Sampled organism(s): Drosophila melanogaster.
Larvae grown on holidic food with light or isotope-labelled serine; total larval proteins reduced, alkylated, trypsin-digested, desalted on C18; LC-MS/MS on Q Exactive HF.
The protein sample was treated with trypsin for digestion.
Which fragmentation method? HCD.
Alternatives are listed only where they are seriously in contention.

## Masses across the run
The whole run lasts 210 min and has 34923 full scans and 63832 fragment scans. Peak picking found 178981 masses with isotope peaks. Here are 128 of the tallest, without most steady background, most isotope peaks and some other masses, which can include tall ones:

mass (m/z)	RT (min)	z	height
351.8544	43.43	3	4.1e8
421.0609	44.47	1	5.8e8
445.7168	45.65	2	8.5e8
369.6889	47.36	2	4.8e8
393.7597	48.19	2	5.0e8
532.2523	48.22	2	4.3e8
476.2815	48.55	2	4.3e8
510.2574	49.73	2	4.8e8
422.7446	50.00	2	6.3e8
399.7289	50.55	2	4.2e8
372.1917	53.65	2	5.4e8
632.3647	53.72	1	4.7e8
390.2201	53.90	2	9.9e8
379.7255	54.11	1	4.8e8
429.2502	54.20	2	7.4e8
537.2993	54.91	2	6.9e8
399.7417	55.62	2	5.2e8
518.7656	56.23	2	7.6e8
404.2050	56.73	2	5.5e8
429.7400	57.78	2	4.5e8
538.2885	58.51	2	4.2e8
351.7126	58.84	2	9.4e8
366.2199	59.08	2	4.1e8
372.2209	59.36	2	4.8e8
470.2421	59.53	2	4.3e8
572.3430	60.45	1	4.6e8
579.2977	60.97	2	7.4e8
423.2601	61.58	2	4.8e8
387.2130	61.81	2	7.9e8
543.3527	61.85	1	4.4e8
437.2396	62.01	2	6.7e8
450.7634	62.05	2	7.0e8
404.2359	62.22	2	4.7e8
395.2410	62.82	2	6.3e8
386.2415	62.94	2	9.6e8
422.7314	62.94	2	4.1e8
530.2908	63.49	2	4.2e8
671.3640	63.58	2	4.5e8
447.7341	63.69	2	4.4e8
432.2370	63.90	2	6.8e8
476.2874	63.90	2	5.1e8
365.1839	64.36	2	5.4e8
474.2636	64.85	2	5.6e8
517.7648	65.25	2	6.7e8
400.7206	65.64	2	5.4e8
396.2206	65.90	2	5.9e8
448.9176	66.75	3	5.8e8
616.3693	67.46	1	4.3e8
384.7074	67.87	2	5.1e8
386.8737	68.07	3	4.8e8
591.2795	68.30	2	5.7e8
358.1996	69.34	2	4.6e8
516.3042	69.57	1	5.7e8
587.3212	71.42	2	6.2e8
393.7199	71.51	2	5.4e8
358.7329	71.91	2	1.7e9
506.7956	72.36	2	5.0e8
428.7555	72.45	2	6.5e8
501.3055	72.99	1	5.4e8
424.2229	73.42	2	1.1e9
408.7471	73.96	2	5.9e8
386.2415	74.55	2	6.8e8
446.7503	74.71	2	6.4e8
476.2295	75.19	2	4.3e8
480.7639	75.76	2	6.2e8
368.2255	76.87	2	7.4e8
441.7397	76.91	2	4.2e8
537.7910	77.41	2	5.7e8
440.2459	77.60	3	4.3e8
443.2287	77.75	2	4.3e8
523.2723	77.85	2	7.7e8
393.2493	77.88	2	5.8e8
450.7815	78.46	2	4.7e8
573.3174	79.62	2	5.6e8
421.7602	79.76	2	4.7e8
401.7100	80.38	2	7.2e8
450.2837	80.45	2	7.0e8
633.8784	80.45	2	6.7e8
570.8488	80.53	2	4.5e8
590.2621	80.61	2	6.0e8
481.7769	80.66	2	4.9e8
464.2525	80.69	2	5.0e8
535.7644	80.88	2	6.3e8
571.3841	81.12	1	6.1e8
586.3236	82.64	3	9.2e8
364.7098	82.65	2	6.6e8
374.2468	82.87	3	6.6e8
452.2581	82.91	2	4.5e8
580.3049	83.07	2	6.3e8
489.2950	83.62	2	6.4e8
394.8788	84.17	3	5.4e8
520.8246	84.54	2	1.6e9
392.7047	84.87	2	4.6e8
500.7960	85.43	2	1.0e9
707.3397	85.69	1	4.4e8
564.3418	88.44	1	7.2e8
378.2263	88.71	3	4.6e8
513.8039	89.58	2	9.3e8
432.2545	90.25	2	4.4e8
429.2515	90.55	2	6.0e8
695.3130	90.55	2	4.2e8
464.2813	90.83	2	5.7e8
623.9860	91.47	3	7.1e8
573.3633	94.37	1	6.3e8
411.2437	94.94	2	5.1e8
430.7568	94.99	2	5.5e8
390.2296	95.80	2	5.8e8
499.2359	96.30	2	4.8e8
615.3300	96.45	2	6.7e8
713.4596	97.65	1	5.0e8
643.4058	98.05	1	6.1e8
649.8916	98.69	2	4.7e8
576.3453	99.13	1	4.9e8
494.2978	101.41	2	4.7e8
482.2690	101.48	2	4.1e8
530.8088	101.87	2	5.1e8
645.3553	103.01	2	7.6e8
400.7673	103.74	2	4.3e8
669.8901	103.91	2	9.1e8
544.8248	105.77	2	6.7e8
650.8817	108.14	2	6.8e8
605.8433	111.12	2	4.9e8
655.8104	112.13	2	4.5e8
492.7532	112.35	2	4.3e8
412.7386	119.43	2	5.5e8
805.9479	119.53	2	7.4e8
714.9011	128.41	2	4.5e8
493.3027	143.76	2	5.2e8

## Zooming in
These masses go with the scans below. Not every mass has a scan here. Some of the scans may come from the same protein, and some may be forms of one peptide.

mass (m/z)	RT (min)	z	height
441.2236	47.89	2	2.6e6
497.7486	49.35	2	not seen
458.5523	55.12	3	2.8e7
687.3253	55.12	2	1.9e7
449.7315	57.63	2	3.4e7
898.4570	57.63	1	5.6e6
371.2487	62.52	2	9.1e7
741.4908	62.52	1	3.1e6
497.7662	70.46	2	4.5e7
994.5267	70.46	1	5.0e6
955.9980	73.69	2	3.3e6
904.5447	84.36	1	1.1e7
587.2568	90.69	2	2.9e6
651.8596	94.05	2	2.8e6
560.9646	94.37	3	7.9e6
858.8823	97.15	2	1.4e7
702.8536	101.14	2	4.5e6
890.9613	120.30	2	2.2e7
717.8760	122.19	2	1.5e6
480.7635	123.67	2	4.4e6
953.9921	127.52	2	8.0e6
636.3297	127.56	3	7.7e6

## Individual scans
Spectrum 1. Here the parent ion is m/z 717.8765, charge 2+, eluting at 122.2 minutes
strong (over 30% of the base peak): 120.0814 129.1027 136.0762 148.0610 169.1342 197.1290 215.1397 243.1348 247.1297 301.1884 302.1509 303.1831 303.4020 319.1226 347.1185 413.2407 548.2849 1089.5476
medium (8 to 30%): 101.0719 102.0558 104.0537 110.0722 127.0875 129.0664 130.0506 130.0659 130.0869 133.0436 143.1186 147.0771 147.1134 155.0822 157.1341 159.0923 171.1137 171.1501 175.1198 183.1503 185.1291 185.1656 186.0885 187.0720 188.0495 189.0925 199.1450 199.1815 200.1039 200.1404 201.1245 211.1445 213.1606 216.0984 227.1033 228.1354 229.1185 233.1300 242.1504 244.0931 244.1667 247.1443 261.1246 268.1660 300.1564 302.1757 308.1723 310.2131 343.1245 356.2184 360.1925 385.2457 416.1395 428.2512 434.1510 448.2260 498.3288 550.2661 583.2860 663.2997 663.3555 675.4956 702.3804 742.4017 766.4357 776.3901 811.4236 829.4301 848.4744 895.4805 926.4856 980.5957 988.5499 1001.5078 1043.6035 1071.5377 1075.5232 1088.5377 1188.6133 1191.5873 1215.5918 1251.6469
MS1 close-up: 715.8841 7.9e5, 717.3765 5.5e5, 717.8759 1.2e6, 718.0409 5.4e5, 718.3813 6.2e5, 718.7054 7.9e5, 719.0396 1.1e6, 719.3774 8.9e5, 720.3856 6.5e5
Peptide matches:
  IGIEITDSPYVVE (prob. 99%)
Interpreted peaks:
148.0610 → y1
247.1297 → y2
171.1137 → b2
413.2407 → b4
742.4017 → b7
829.4301 → b8
926.4856 → b9
1089.5476 → b10
1188.6133 → b11
130.0506 → y1-18
229.1185 → y2-18
811.4236 → b8-18
1071.5377 → b10-18
143.1186 → a2
385.2457 → a4
300.1564 → internal GIE
356.2184 → internal IEI
360.1925 → internal PYV
102.0558 → immonium E
136.0762 → immonium Y

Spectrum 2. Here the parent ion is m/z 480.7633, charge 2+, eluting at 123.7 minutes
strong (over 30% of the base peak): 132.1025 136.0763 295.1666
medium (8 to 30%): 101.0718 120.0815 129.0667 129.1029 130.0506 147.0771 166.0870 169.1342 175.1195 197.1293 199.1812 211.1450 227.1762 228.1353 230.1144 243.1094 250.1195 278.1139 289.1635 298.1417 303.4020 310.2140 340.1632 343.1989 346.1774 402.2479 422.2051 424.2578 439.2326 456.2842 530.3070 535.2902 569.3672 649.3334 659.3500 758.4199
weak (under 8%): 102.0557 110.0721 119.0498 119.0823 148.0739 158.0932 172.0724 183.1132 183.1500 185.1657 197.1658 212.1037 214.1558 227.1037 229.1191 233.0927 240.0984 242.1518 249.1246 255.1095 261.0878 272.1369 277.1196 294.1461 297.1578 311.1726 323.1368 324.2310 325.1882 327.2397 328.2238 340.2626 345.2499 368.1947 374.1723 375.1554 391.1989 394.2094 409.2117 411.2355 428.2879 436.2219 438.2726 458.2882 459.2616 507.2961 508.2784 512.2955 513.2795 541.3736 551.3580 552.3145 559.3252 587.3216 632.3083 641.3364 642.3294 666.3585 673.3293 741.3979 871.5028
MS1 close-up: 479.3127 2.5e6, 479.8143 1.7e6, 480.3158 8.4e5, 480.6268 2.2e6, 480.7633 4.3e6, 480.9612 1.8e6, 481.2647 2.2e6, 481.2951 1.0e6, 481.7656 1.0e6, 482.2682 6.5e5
Peptide matches:
  AGNPVLNYL (prob. 99%)
Interpreted peaks:
132.1025 → y1
295.1666 → y2
409.2117 → y3
129.0667 → b2
243.1094 → b3
340.1632 → b4
439.2326 → b5
552.3145 → b6
666.3585 → b7
391.1989 → y3-18
323.1368 → b4-17
422.2051 → b5-17
535.2902 → b6-17
649.3334 → b7-17
101.0718 → a2
411.2355 → a5
310.2140 → internal PVL
311.1726 → internal NPV
368.1947 → internal GNPV
424.2578 → internal NPVL
587.3216 → internal PVLNY
136.0763 → immonium Y

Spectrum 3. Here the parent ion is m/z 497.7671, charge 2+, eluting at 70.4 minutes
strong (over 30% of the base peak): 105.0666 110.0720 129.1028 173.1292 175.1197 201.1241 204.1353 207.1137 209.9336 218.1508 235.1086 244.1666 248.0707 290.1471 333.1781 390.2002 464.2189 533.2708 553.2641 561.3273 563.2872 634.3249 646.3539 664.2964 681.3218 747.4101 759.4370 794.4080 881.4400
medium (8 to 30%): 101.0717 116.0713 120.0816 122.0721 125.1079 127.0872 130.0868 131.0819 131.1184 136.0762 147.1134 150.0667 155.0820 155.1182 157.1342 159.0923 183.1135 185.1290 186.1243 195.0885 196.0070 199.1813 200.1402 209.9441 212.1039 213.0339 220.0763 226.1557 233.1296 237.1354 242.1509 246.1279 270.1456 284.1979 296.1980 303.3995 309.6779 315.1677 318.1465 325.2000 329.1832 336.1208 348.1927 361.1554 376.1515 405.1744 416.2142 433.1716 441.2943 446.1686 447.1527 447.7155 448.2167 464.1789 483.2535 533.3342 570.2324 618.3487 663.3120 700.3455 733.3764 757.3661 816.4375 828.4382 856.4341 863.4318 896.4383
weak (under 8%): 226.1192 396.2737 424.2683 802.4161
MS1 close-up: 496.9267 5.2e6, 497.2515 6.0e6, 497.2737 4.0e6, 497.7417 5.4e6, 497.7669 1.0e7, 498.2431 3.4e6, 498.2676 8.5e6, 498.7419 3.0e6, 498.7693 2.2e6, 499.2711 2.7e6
Peptide matches:
  LSIQYGDAK (prob. 99%)
Interpreted peaks:
147.1134 → y1
218.1508 → y2
333.1781 → y3
390.2002 → y4
553.2641 → y5
681.3218 → y6
794.4080 → y7
881.4400 → y8
201.1241 → b2
129.1028 → y1-18
130.0868 → y1-17
200.1402 → y2-18
315.1677 → y3-18
663.3120 → y6-18
664.2964 → y6-17
863.4318 → y8-18
183.1135 → b2-18
296.1980 → b3-18
173.1292 → a2
329.1832 → internal SIQ
336.1208 → internal YGD
464.1789 → internal QYGD
101.0717 → immonium Q
136.0762 → immonium Y

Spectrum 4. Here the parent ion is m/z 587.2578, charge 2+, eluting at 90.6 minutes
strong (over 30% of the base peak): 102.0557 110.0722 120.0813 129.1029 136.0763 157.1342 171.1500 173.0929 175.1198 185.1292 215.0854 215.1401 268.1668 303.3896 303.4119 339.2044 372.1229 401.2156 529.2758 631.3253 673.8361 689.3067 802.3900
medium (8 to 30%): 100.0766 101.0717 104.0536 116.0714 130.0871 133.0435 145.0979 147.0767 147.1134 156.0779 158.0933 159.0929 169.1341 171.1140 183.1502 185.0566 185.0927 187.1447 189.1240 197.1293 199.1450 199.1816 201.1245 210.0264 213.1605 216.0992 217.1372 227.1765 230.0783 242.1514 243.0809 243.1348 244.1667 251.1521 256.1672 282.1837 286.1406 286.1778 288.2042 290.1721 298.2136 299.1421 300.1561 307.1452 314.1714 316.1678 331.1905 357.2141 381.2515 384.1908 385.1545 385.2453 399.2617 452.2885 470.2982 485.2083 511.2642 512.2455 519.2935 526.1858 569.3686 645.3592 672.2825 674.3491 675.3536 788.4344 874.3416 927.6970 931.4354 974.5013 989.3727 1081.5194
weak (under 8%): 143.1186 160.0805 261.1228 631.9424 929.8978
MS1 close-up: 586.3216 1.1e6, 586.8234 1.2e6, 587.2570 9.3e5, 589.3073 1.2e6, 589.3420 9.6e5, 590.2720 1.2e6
Peptide matches:
  C(+39.99)VELC(+57.02)QPER (prob. 75%)
  something unlisted (prob. 25%)
Interpreted peaks:
175.1198 → y1
401.2156 → y3
529.2758 → y4
689.3067 → y5
802.3900 → y6
931.4354 → y7
243.0809 → b2
372.1229 → b3
485.2083 → b4
158.0933 → y1-17
384.1908 → y3-17
511.2642 → y4-18
512.2455 → y4-17
672.2825 → y5-17
215.0854 → a2
101.0717 → immonium Q
102.0557 → immonium E
133.0435 → immonium C(cam)

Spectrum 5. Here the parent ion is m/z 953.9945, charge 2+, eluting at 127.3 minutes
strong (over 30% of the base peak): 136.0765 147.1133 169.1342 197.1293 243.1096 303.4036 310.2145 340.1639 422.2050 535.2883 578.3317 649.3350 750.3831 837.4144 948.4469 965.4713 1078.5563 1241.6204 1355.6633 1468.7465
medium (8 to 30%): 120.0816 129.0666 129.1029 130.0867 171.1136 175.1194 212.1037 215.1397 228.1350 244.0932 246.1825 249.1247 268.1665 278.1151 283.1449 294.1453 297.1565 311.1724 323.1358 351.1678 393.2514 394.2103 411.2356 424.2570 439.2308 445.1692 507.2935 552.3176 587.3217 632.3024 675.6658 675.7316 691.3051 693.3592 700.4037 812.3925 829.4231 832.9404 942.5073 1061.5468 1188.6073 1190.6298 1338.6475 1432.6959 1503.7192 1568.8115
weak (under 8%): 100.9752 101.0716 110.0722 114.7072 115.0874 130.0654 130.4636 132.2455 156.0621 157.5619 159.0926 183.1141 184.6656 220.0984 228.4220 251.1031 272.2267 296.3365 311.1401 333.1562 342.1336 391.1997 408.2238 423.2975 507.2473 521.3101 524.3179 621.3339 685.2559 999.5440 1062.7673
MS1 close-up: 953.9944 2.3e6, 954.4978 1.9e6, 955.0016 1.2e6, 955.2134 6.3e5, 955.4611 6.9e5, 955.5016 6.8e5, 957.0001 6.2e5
Against scan 2, this peptide measures about 946.46 Da heavier. Shared peaks include scan 2's b2, b3, b4, b5 and b6. Moved by the same mass: that scan's y1 to 1078.5563 (y10 here), y2 to 1241.6204 (y11 here), y3 to 1355.6633 (y12 here).
Peptide matches:
  AGNPVLNYLQSGDGQFVK (prob. 99%)
Interpreted peaks:
147.1133 → y1
246.1825 → y2
393.2514 → y3
521.3101 → y4
578.3317 → y5
693.3592 → y6
750.3831 → y7
837.4144 → y8
965.4713 → y9
1078.5563 → y10
1241.6204 → y11
1355.6633 → y12
1468.7465 → y13
832.9404 → y15^2
129.0666 → b2
243.1096 → b3
340.1639 → b4
439.2308 → b5
552.3176 → b6
829.4231 → b8
942.5073 → b9
129.1029 → y1-18
130.0867 → y1-17
948.4469 → y9-17
1338.6475 → y12-17
323.1358 → b4-17
422.2050 → b5-17
535.2883 → b6-17
649.3350 → b7-17
812.3925 → b8-17
101.0716 → a2
411.2356 → a5
524.3179 → a6
169.1342 → internal PV-28
197.1293 → internal PV
212.1037 → internal NP
228.1350 → internal LN
278.1151 → internal NY
310.2145 → internal PVL
311.1724 → internal NPV
333.1562 → internal GQF
391.1997 → internal LNY
424.2570 → internal NPVL
587.3217 → internal PVLNY
700.4037 → internal PVLNYL
120.0816 → immonium F
136.0765 → immonium Y

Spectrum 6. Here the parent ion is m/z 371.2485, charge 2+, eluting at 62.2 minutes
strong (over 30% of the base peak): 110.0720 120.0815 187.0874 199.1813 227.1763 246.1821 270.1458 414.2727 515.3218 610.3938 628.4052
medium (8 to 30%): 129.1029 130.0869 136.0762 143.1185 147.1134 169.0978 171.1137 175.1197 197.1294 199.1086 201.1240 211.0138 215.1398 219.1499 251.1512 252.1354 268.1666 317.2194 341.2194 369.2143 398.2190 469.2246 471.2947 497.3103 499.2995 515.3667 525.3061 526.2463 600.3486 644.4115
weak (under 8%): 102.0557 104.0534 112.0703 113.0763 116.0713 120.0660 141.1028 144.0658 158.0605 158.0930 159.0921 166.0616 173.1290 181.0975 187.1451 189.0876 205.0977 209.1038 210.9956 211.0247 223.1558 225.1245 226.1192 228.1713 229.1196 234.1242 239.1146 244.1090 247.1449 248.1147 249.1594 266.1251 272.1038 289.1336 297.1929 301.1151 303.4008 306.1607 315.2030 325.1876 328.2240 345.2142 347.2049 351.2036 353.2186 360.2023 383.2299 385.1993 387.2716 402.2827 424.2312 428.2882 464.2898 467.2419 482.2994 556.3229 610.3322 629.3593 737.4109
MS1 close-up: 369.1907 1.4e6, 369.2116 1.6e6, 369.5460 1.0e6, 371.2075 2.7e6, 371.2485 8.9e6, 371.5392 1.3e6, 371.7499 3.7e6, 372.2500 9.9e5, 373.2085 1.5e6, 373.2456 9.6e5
Peptide matches:
  ILTPAVK (prob. 99%)
Interpreted peaks:
147.1134 → y1
246.1821 → y2
317.2194 → y3
414.2727 → y4
515.3218 → y5
628.4052 → y6
227.1763 → b2
328.2240 → b3
129.1029 → y1-18
130.0869 → y1-17
228.1713 → y2-18
497.3103 → y5-18
249.1594 → y5-18^2
610.3938 → y6-18
199.1813 → a2
252.1354 → internal TPA-18
268.1666 → internal PAV
270.1458 → internal TPA
369.2143 → internal TPAV
383.2299 → internal LTPA

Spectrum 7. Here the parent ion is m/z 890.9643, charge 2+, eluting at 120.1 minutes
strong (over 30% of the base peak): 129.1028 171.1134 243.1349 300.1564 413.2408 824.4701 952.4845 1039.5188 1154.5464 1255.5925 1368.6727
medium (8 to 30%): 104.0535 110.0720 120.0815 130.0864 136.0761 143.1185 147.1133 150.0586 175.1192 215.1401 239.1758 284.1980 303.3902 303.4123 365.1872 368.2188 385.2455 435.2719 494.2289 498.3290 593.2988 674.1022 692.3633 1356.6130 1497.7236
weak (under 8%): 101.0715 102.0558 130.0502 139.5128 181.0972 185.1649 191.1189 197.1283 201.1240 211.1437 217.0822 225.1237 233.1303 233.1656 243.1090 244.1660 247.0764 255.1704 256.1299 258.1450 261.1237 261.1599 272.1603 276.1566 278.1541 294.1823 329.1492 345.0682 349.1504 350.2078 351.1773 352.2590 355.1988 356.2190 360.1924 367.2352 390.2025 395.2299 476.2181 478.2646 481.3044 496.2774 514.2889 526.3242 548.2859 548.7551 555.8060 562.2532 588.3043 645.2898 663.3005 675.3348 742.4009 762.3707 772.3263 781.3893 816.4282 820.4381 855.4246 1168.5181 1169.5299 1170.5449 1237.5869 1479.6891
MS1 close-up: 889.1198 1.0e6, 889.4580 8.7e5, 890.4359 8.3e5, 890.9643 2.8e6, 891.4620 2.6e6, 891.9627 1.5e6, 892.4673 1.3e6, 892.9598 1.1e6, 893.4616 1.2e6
Against scan 1, the neutral mass is about 346.18 Da heavier. Recurring here: that scan's b2, b4 and b7. Moved by the same mass: scan 1's y1 to 494.2289 (y4 here), y2 to 593.2988 (y5 here).
Peptide matches:
  IGIEITDSPYVVESMK (prob. 90%)
Interpreted peaks:
147.1133 → y1
278.1541 → y2
365.1872 → y3
494.2289 → y4
593.2988 → y5
692.3633 → y6
855.4246 → y7
952.4845 → y8
1039.5188 → y9
1154.5464 → y10
1255.5925 → y11
1368.6727 → y12
1497.7236 → y13
171.1134 → b2
284.1980 → b3
413.2408 → b4
526.3242 → b5
742.4009 → b7
129.1028 → y1-18
130.0864 → y1-17
476.2181 → y4-18
675.3348 → y6-17
1237.5869 → y11-18
395.2299 → b4-18
143.1185 → a2
385.2455 → a4
498.3290 → a5
197.1283 → internal IT-18
215.1401 → internal IT
217.0822 → internal TD
225.1237 → internal IE-18
233.1303 → internal PY-28
243.1349 → internal IE
261.1237 → internal PY
300.1564 → internal GIE
356.2190 → internal IEI
360.1924 → internal PYV
588.3043 → internal PYVVE
102.0558 → immonium E
104.0535 → immonium M
136.0761 → immonium Y

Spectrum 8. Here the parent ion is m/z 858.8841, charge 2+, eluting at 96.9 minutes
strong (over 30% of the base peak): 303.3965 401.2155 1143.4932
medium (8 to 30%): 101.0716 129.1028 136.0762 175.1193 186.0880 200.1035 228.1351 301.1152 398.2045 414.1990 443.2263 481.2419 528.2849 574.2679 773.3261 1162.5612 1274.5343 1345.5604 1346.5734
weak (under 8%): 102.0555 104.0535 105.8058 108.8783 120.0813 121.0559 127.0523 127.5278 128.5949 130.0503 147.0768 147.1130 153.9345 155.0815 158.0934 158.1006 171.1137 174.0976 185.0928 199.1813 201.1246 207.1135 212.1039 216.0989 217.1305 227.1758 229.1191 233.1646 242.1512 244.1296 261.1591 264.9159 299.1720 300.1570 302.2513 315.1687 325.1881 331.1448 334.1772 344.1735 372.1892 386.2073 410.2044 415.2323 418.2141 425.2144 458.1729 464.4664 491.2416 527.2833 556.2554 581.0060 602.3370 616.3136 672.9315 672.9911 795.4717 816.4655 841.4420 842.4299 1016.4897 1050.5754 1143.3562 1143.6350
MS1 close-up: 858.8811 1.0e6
Peptide matches:
  SGVQAMPSWPC(+57.02)DPER (prob. 99%)
Interpreted peaks:
175.1193 → y1
401.2155 → y3
773.3261 → y6
1143.4932 → y9
1274.5343 → y10
1345.5604 → y11
244.1296 → b3
372.1892 → b4
443.2263 → b5
574.2679 → b6
158.0934 → y1-17
127.0523 → b2-18
425.2144 → b5-18
556.2554 → b6-18
415.2323 → a5
299.1720 → internal VQA
331.1448 → internal QAM
101.0716 → immonium Q
102.0555 → immonium E
104.0535 → immonium M
1346.5734 → y11 M+1

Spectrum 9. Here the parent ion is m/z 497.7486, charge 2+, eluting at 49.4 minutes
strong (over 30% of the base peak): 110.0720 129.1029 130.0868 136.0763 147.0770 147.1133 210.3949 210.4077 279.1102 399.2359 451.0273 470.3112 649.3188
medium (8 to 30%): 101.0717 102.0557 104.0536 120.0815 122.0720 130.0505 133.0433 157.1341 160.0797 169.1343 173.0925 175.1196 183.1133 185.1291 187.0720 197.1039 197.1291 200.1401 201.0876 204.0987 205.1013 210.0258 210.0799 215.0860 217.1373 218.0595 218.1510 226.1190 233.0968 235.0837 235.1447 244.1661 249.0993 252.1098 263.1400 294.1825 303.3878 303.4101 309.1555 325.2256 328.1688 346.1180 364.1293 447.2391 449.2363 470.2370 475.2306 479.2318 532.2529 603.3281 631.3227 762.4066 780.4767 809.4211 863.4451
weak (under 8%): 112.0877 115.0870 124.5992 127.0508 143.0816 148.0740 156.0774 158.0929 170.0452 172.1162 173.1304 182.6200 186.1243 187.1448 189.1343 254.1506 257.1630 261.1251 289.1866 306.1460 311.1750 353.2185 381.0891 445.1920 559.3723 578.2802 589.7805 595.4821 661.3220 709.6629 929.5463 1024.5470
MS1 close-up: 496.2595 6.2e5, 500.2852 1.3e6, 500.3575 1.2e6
Peptide matches:
  MTIAESSQK (prob. 90%)
Interpreted peaks:
147.1133 → y1
449.2363 → y4
578.2802 → y5
649.3188 → y6
762.4066 → y7
863.4451 → y8
233.0968 → b2
129.1029 → y1-18
130.0868 → y1-17
257.1630 → y2-18
215.0860 → b2-18
328.1688 → b3-18
205.1013 → a2
101.0717 → immonium Q
102.0557 → immonium E
104.0536 → immonium M

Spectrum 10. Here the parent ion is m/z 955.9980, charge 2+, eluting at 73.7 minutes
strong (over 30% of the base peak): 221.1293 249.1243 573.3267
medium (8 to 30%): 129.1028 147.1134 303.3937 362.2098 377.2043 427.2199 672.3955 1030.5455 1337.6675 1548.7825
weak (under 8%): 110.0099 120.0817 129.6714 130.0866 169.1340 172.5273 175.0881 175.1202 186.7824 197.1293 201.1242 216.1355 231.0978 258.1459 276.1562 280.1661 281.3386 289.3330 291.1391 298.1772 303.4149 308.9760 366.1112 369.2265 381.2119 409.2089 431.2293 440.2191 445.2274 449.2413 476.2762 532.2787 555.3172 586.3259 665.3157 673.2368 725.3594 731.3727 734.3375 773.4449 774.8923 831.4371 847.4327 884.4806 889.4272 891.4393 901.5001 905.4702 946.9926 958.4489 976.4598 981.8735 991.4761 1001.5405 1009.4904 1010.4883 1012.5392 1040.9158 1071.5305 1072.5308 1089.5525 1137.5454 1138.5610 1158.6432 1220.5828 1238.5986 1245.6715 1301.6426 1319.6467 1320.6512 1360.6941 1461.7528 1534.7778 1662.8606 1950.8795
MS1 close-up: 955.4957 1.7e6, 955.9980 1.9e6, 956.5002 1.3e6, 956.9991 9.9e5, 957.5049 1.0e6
Peptide matches:
  TFISTDSKEQTVPVTEK with an M+1 precursor (prob. 99%)
Interpreted peaks:
147.1134 → y1
276.1562 → y2
377.2043 → y3
476.2762 → y4
573.3267 → y5
672.3955 → y6
773.4449 → y7
901.5001 → y8
1030.5455 → y9
1158.6432 → y10
1245.6715 → y11
1360.6941 → y12
1461.7528 → y13
731.3727 → y13^2
1548.7825 → y14
774.8923 → y14^2
831.4371 → y15^2
249.1243 → b2
362.2098 → b3
449.2413 → b4
665.3157 → b6
1009.4904 → b9
1137.5454 → b10
1238.5986 → b11
1337.6675 → b12
129.1028 → y1-18
130.0866 → y1-17
258.1459 → y2-18
555.3172 → y5-18
884.4806 → y8-17
1012.5392 → y9-18
431.2293 → b4-18
532.2787 → b5-18
734.3375 → b7-18
991.4761 → b9-18
1220.5828 → b11-18
1319.6467 → b12-18
1320.6512 → b12-17
221.1293 → a2
946.9926 → precursor-17^2
169.1340 → internal VP-28
197.1293 → internal VP
201.1242 → internal IS
216.1355 → internal SK
231.0978 → internal TE
280.1661 → internal TVP-18
298.1772 → internal TVP
427.2199 → internal PVTE
120.0817 → immonium F
1010.4883 → b9 M+1

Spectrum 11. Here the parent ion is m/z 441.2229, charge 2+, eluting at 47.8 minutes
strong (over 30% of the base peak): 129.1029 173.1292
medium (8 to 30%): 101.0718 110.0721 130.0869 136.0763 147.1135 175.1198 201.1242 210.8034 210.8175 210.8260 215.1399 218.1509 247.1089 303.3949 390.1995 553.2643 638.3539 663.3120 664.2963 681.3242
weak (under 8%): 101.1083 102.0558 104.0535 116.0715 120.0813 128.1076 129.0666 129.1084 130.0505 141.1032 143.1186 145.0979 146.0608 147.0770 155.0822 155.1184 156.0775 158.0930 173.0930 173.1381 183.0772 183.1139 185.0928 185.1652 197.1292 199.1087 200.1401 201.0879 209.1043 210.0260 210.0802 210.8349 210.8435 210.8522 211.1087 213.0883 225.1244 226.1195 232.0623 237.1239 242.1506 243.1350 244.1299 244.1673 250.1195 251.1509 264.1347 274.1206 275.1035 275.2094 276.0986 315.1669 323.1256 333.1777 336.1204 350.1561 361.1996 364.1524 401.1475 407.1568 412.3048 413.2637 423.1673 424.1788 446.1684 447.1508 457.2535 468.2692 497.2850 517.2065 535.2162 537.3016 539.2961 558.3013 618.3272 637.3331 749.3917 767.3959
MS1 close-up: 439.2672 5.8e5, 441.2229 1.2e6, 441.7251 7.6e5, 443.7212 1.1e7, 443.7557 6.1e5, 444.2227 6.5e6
Relative to scan 3, the neutral mass is about 113.09 Da lighter. Recurring here: that scan's y1, y2, y3, y4, y5 and y6.
Peptide matches:
  SIQYGDAK (prob. 99%)
Interpreted peaks:
147.1135 → y1
218.1509 → y2
333.1777 → y3
390.1995 → y4
553.2643 → y5
681.3242 → y6
201.1242 → b2
664.2963 → b6
129.1029 → y1-18
130.0869 → y1-17
200.1401 → y2-18
315.1669 → y3-18
663.3120 → y6-18
183.1139 → b2-18
173.1292 → a2
242.1506 → internal IQ
336.1204 → internal YGD
407.1568 → internal YGDA
101.0718 → immonium Q
101.1083 → immonium K
136.0763 → immonium Y

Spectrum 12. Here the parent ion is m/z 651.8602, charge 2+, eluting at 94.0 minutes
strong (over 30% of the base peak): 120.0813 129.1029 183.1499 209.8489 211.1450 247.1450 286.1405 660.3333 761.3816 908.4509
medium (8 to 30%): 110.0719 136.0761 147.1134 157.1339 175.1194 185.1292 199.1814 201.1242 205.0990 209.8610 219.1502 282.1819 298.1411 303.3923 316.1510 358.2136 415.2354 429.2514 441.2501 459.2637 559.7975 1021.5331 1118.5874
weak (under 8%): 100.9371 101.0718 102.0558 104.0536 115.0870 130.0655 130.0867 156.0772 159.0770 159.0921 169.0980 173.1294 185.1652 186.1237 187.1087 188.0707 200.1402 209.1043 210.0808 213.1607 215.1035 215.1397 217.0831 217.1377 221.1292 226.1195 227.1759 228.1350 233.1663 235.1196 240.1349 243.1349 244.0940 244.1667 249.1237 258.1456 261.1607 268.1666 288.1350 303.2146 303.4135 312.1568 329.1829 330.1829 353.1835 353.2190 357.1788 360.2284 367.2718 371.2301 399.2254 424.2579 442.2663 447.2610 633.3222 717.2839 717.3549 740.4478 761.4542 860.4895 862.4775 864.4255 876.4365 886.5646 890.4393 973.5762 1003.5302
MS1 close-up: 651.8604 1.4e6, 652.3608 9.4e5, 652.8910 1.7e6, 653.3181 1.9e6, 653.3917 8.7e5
Peptide matches:
  IAPLFTPSATER (prob. 99%)
Interpreted peaks:
175.1194 → y1
660.3333 → y6
761.3816 → y7
908.4509 → y8
1021.5331 → y9
1118.5874 → y10
559.7975 → y10^2
185.1292 → b2
282.1819 → b3
890.4393 → y8-18
1003.5302 → y9-18
157.1339 → a2
286.1405 → internal TPS
357.1788 → internal TPSA
358.2136 → internal PLF
429.2514 → internal APLF
459.2637 → internal PLFT
102.0558 → immonium E
120.0813 → immonium F

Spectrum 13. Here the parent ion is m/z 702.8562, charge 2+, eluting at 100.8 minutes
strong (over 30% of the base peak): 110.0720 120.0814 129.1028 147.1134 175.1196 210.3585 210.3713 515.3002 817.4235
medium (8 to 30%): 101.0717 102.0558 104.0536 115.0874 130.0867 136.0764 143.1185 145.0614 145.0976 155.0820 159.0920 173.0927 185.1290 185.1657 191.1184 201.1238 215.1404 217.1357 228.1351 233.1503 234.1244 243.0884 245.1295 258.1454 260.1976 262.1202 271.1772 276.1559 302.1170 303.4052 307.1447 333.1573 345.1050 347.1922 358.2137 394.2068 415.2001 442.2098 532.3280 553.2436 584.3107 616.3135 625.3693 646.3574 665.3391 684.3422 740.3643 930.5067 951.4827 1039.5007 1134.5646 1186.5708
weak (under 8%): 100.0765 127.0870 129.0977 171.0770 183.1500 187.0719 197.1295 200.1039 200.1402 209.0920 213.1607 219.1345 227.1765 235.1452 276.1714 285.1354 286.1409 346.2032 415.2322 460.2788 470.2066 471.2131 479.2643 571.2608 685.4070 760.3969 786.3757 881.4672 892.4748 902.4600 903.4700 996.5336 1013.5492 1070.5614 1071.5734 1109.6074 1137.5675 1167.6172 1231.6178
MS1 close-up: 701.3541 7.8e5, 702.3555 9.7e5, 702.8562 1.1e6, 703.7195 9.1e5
Peptide matches:
  ATPGM(+15.99)LGNWIAEK with an M+1 precursor (prob. 98%)
Interpreted peaks:
147.1134 → y1
276.1559 → y2
347.1922 → y3
460.2788 → y4
646.3574 → y5
760.3969 → y6
817.4235 → y7
930.5067 → y8
1134.5646 → y10
1231.6178 → y11
616.3135 → y11^2
173.0927 → b2
129.1028 → y1-18
130.0867 → y1-17
258.1454 → y2-18
1013.5492 → y9-64
1070.5614 → y10-64
1167.6172 → y11-64
584.3107 → y11-64^2
155.0820 → b2-18
1039.5007 → b10-18
145.0976 → a2
302.1170 → internal PGM(+15.99)
415.2001 → internal PGM(+15.99)L
102.0558 → immonium E
104.0536 → immonium M
159.0920 → immonium W
1071.5734 → y10-64 M+1

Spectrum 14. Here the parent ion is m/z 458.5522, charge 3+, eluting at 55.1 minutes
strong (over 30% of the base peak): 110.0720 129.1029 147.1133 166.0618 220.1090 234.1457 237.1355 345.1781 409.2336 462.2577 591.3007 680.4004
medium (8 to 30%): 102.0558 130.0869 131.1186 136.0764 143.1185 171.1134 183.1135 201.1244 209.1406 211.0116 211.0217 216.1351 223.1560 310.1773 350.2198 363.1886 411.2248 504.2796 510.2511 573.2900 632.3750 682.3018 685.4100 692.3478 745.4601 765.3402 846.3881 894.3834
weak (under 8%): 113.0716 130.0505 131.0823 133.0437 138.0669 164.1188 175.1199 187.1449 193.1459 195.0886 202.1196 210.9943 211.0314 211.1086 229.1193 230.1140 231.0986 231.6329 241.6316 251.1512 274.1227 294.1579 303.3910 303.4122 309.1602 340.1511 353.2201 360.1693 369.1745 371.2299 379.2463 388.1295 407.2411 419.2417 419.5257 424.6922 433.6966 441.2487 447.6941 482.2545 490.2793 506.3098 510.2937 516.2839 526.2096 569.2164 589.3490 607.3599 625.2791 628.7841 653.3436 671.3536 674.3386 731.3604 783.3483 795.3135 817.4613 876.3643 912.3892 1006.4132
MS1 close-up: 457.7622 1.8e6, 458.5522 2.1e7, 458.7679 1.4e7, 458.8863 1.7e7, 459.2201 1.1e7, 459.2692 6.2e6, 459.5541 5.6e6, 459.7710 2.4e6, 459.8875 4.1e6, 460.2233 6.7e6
Peptide matches:
  VHIC(+57.02)DGTEVESK (prob. 99%)
Interpreted peaks:
147.1133 → y1
234.1457 → y2
363.1886 → y3
462.2577 → y4
231.6329 → y4^2
591.3007 → y5
692.3478 → y6
237.1355 → b2
350.2198 → b3
510.2511 → b4
625.2791 → b5
682.3018 → b6
783.3483 → b7
912.3892 → b8
129.1029 → y1-18
130.0869 → y1-17
216.1351 → y2-18
345.1781 → y3-18
573.2900 → y5-18
674.3386 → y6-18
731.3604 → y7-18
846.3881 → y8-18
1006.4132 → y9-18
628.7841 → y11-18^2
765.3402 → b7-18
894.3834 → b8-18
447.6941 → b8-18^2
209.1406 → a2
482.2545 → a4
201.1244 → internal EV-28
211.1086 → internal EV-18
223.1560 → internal HI-28
229.1193 → internal EV
231.0986 → internal TE
251.1512 → internal HI
274.1227 → internal IC(+57.02)
526.2096 → internal HIC(+57.02)D
102.0558 → immonium E
110.0720 → immonium H
133.0437 → immonium C(cam)
Likely interfering peptide: VHGIVTYK (2+, m/z 458.77): b3 294.1579, y2 310.1773, b4 407.2411, y3 411.2248, b5 506.3098, y4 510.2937, b6 607.3599, y6 680.4004, y7 817.4613

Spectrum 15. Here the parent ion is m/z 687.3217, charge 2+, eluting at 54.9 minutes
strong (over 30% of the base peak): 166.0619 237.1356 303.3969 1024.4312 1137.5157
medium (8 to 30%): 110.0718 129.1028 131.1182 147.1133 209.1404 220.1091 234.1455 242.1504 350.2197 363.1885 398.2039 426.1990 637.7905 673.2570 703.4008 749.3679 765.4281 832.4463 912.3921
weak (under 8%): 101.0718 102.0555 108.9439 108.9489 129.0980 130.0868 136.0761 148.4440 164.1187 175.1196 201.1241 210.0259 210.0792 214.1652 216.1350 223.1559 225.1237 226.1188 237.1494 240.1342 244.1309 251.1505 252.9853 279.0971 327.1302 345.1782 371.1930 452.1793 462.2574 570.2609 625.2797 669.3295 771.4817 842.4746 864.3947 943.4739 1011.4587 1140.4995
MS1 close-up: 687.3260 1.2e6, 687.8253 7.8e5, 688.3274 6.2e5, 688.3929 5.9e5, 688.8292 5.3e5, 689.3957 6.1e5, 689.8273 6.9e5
The same neutral mass as scan 14, in a different charge state and at about the same time. Recurring here: scan 14's b2, b3, b5, b8, y1, y2, y3 and y4.
Peptide matches:
  VHIC(+57.02)DGTEVESK (prob. 99%)
Interpreted peaks:
147.1133 → y1
234.1455 → y2
363.1885 → y3
462.2574 → y4
749.3679 → y7
864.3947 → y8
1024.4312 → y9
1137.5157 → y10
637.7905 → y11^2
237.1356 → b2
350.2197 → b3
625.2797 → b5
912.3921 → b8
1011.4587 → b9
1140.4995 → b10
129.1028 → y1-18
130.0868 → y1-17
216.1350 → y2-18
345.1782 → y3-18
209.1404 → a2
223.1559 → internal HI-28
251.1505 → internal HI
102.0555 → immonium E
110.0718 → immonium H

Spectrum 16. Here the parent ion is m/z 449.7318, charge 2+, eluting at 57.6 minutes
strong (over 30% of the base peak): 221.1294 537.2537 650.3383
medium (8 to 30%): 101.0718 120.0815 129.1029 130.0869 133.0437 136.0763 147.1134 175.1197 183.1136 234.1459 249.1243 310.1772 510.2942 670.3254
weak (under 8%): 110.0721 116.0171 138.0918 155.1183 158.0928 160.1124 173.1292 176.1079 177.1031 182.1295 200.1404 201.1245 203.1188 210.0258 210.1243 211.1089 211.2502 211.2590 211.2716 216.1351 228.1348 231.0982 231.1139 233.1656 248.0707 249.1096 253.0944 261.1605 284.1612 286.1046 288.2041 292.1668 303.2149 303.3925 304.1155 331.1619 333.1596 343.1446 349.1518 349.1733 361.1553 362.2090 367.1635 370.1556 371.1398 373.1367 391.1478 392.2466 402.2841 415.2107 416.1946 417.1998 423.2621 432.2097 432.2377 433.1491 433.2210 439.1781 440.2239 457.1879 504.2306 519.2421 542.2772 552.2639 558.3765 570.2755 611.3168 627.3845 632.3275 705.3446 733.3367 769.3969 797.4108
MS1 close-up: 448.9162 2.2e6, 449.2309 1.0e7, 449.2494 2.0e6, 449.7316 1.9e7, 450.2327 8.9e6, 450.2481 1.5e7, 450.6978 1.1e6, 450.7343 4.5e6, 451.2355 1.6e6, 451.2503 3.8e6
Peptide matches:
  TFISTDSK (prob. 99%)
Interpreted peaks:
147.1134 → y1
234.1459 → y2
349.1733 → y3
537.2537 → y5
650.3383 → y6
797.4108 → y7
249.1243 → b2
362.2090 → b3
129.1029 → y1-18
130.0869 → y1-17
216.1351 → y2-18
331.1619 → y3-18
432.2097 → y4-18
519.2421 → y5-18
632.3275 → y6-18
231.1139 → b2-18
221.1294 → a2
173.1292 → internal IS-28
183.1136 → internal IS-18
201.1245 → internal IS
233.1656 → internal FI-28
261.1605 → internal FI
286.1046 → internal STD-18
304.1155 → internal STD
391.1478 → internal STDS
417.1998 → internal ISTD
120.0815 → immonium F

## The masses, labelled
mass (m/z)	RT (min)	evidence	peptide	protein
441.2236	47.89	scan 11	SIQYGDAK	Pepck2
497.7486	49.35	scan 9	MTIAESSQK	Ide
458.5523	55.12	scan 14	VHIC(+57.02)DGTEVESK	Pepck2
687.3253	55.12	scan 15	VHIC(+57.02)DGTEVESK	Pepck2
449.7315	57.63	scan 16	TFISTDSK	Pepck2
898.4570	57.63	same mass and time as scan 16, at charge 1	TFISTDSK	Pepck2
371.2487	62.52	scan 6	ILTPAVK	Pepck2
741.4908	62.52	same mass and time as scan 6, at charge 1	ILTPAVK	Pepck2
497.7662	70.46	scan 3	LSIQYGDAK	Pepck2
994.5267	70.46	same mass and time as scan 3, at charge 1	LSIQYGDAK	Pepck2
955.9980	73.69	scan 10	TFISTDSKEQTVPVTEK with an M+1 precursor	Pepck2
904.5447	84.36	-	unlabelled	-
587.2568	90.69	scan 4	C(+39.99)VELC(+57.02)QPER (uncertain)	Pepck2, if the peptide is right
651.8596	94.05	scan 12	IAPLFTPSATER	Ide
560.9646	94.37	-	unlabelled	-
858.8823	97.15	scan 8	SGVQAMPSWPC(+57.02)DPER	Pepck2
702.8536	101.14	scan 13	ATPGM(+15.99)LGNWIAEK with an M+1 precursor	Pepck2
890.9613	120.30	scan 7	IGIEITDSPYVVESMK	Pepck2
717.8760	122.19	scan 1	IGIEITDSPYVVE	Pepck2
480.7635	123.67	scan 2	AGNPVLNYL	Pepck2
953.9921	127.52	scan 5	AGNPVLNYLQSGDGQFVK	Pepck2
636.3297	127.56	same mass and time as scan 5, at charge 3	AGNPVLNYLQSGDGQFVK	Pepck2

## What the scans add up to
- Scans 1, 2, 3, 5, 6, 7, 8, 10, 11, 13, 14, 15 and 16: 12 peptides of Phosphoenolpyruvate carboxykinase [GTP] (Pepck2, Q7JXB5). These scans cover residues 29-44, 59-70, 108-137, 173-188, 193-210 and 220-234 of its 638 residues. Scan 4 may belong here too.
- Scans 9 and 12: 2 peptides of Insulin-degrading enzyme (Ide, P22817). These scans cover residues 1-9 and 143-154 of its 990 residues.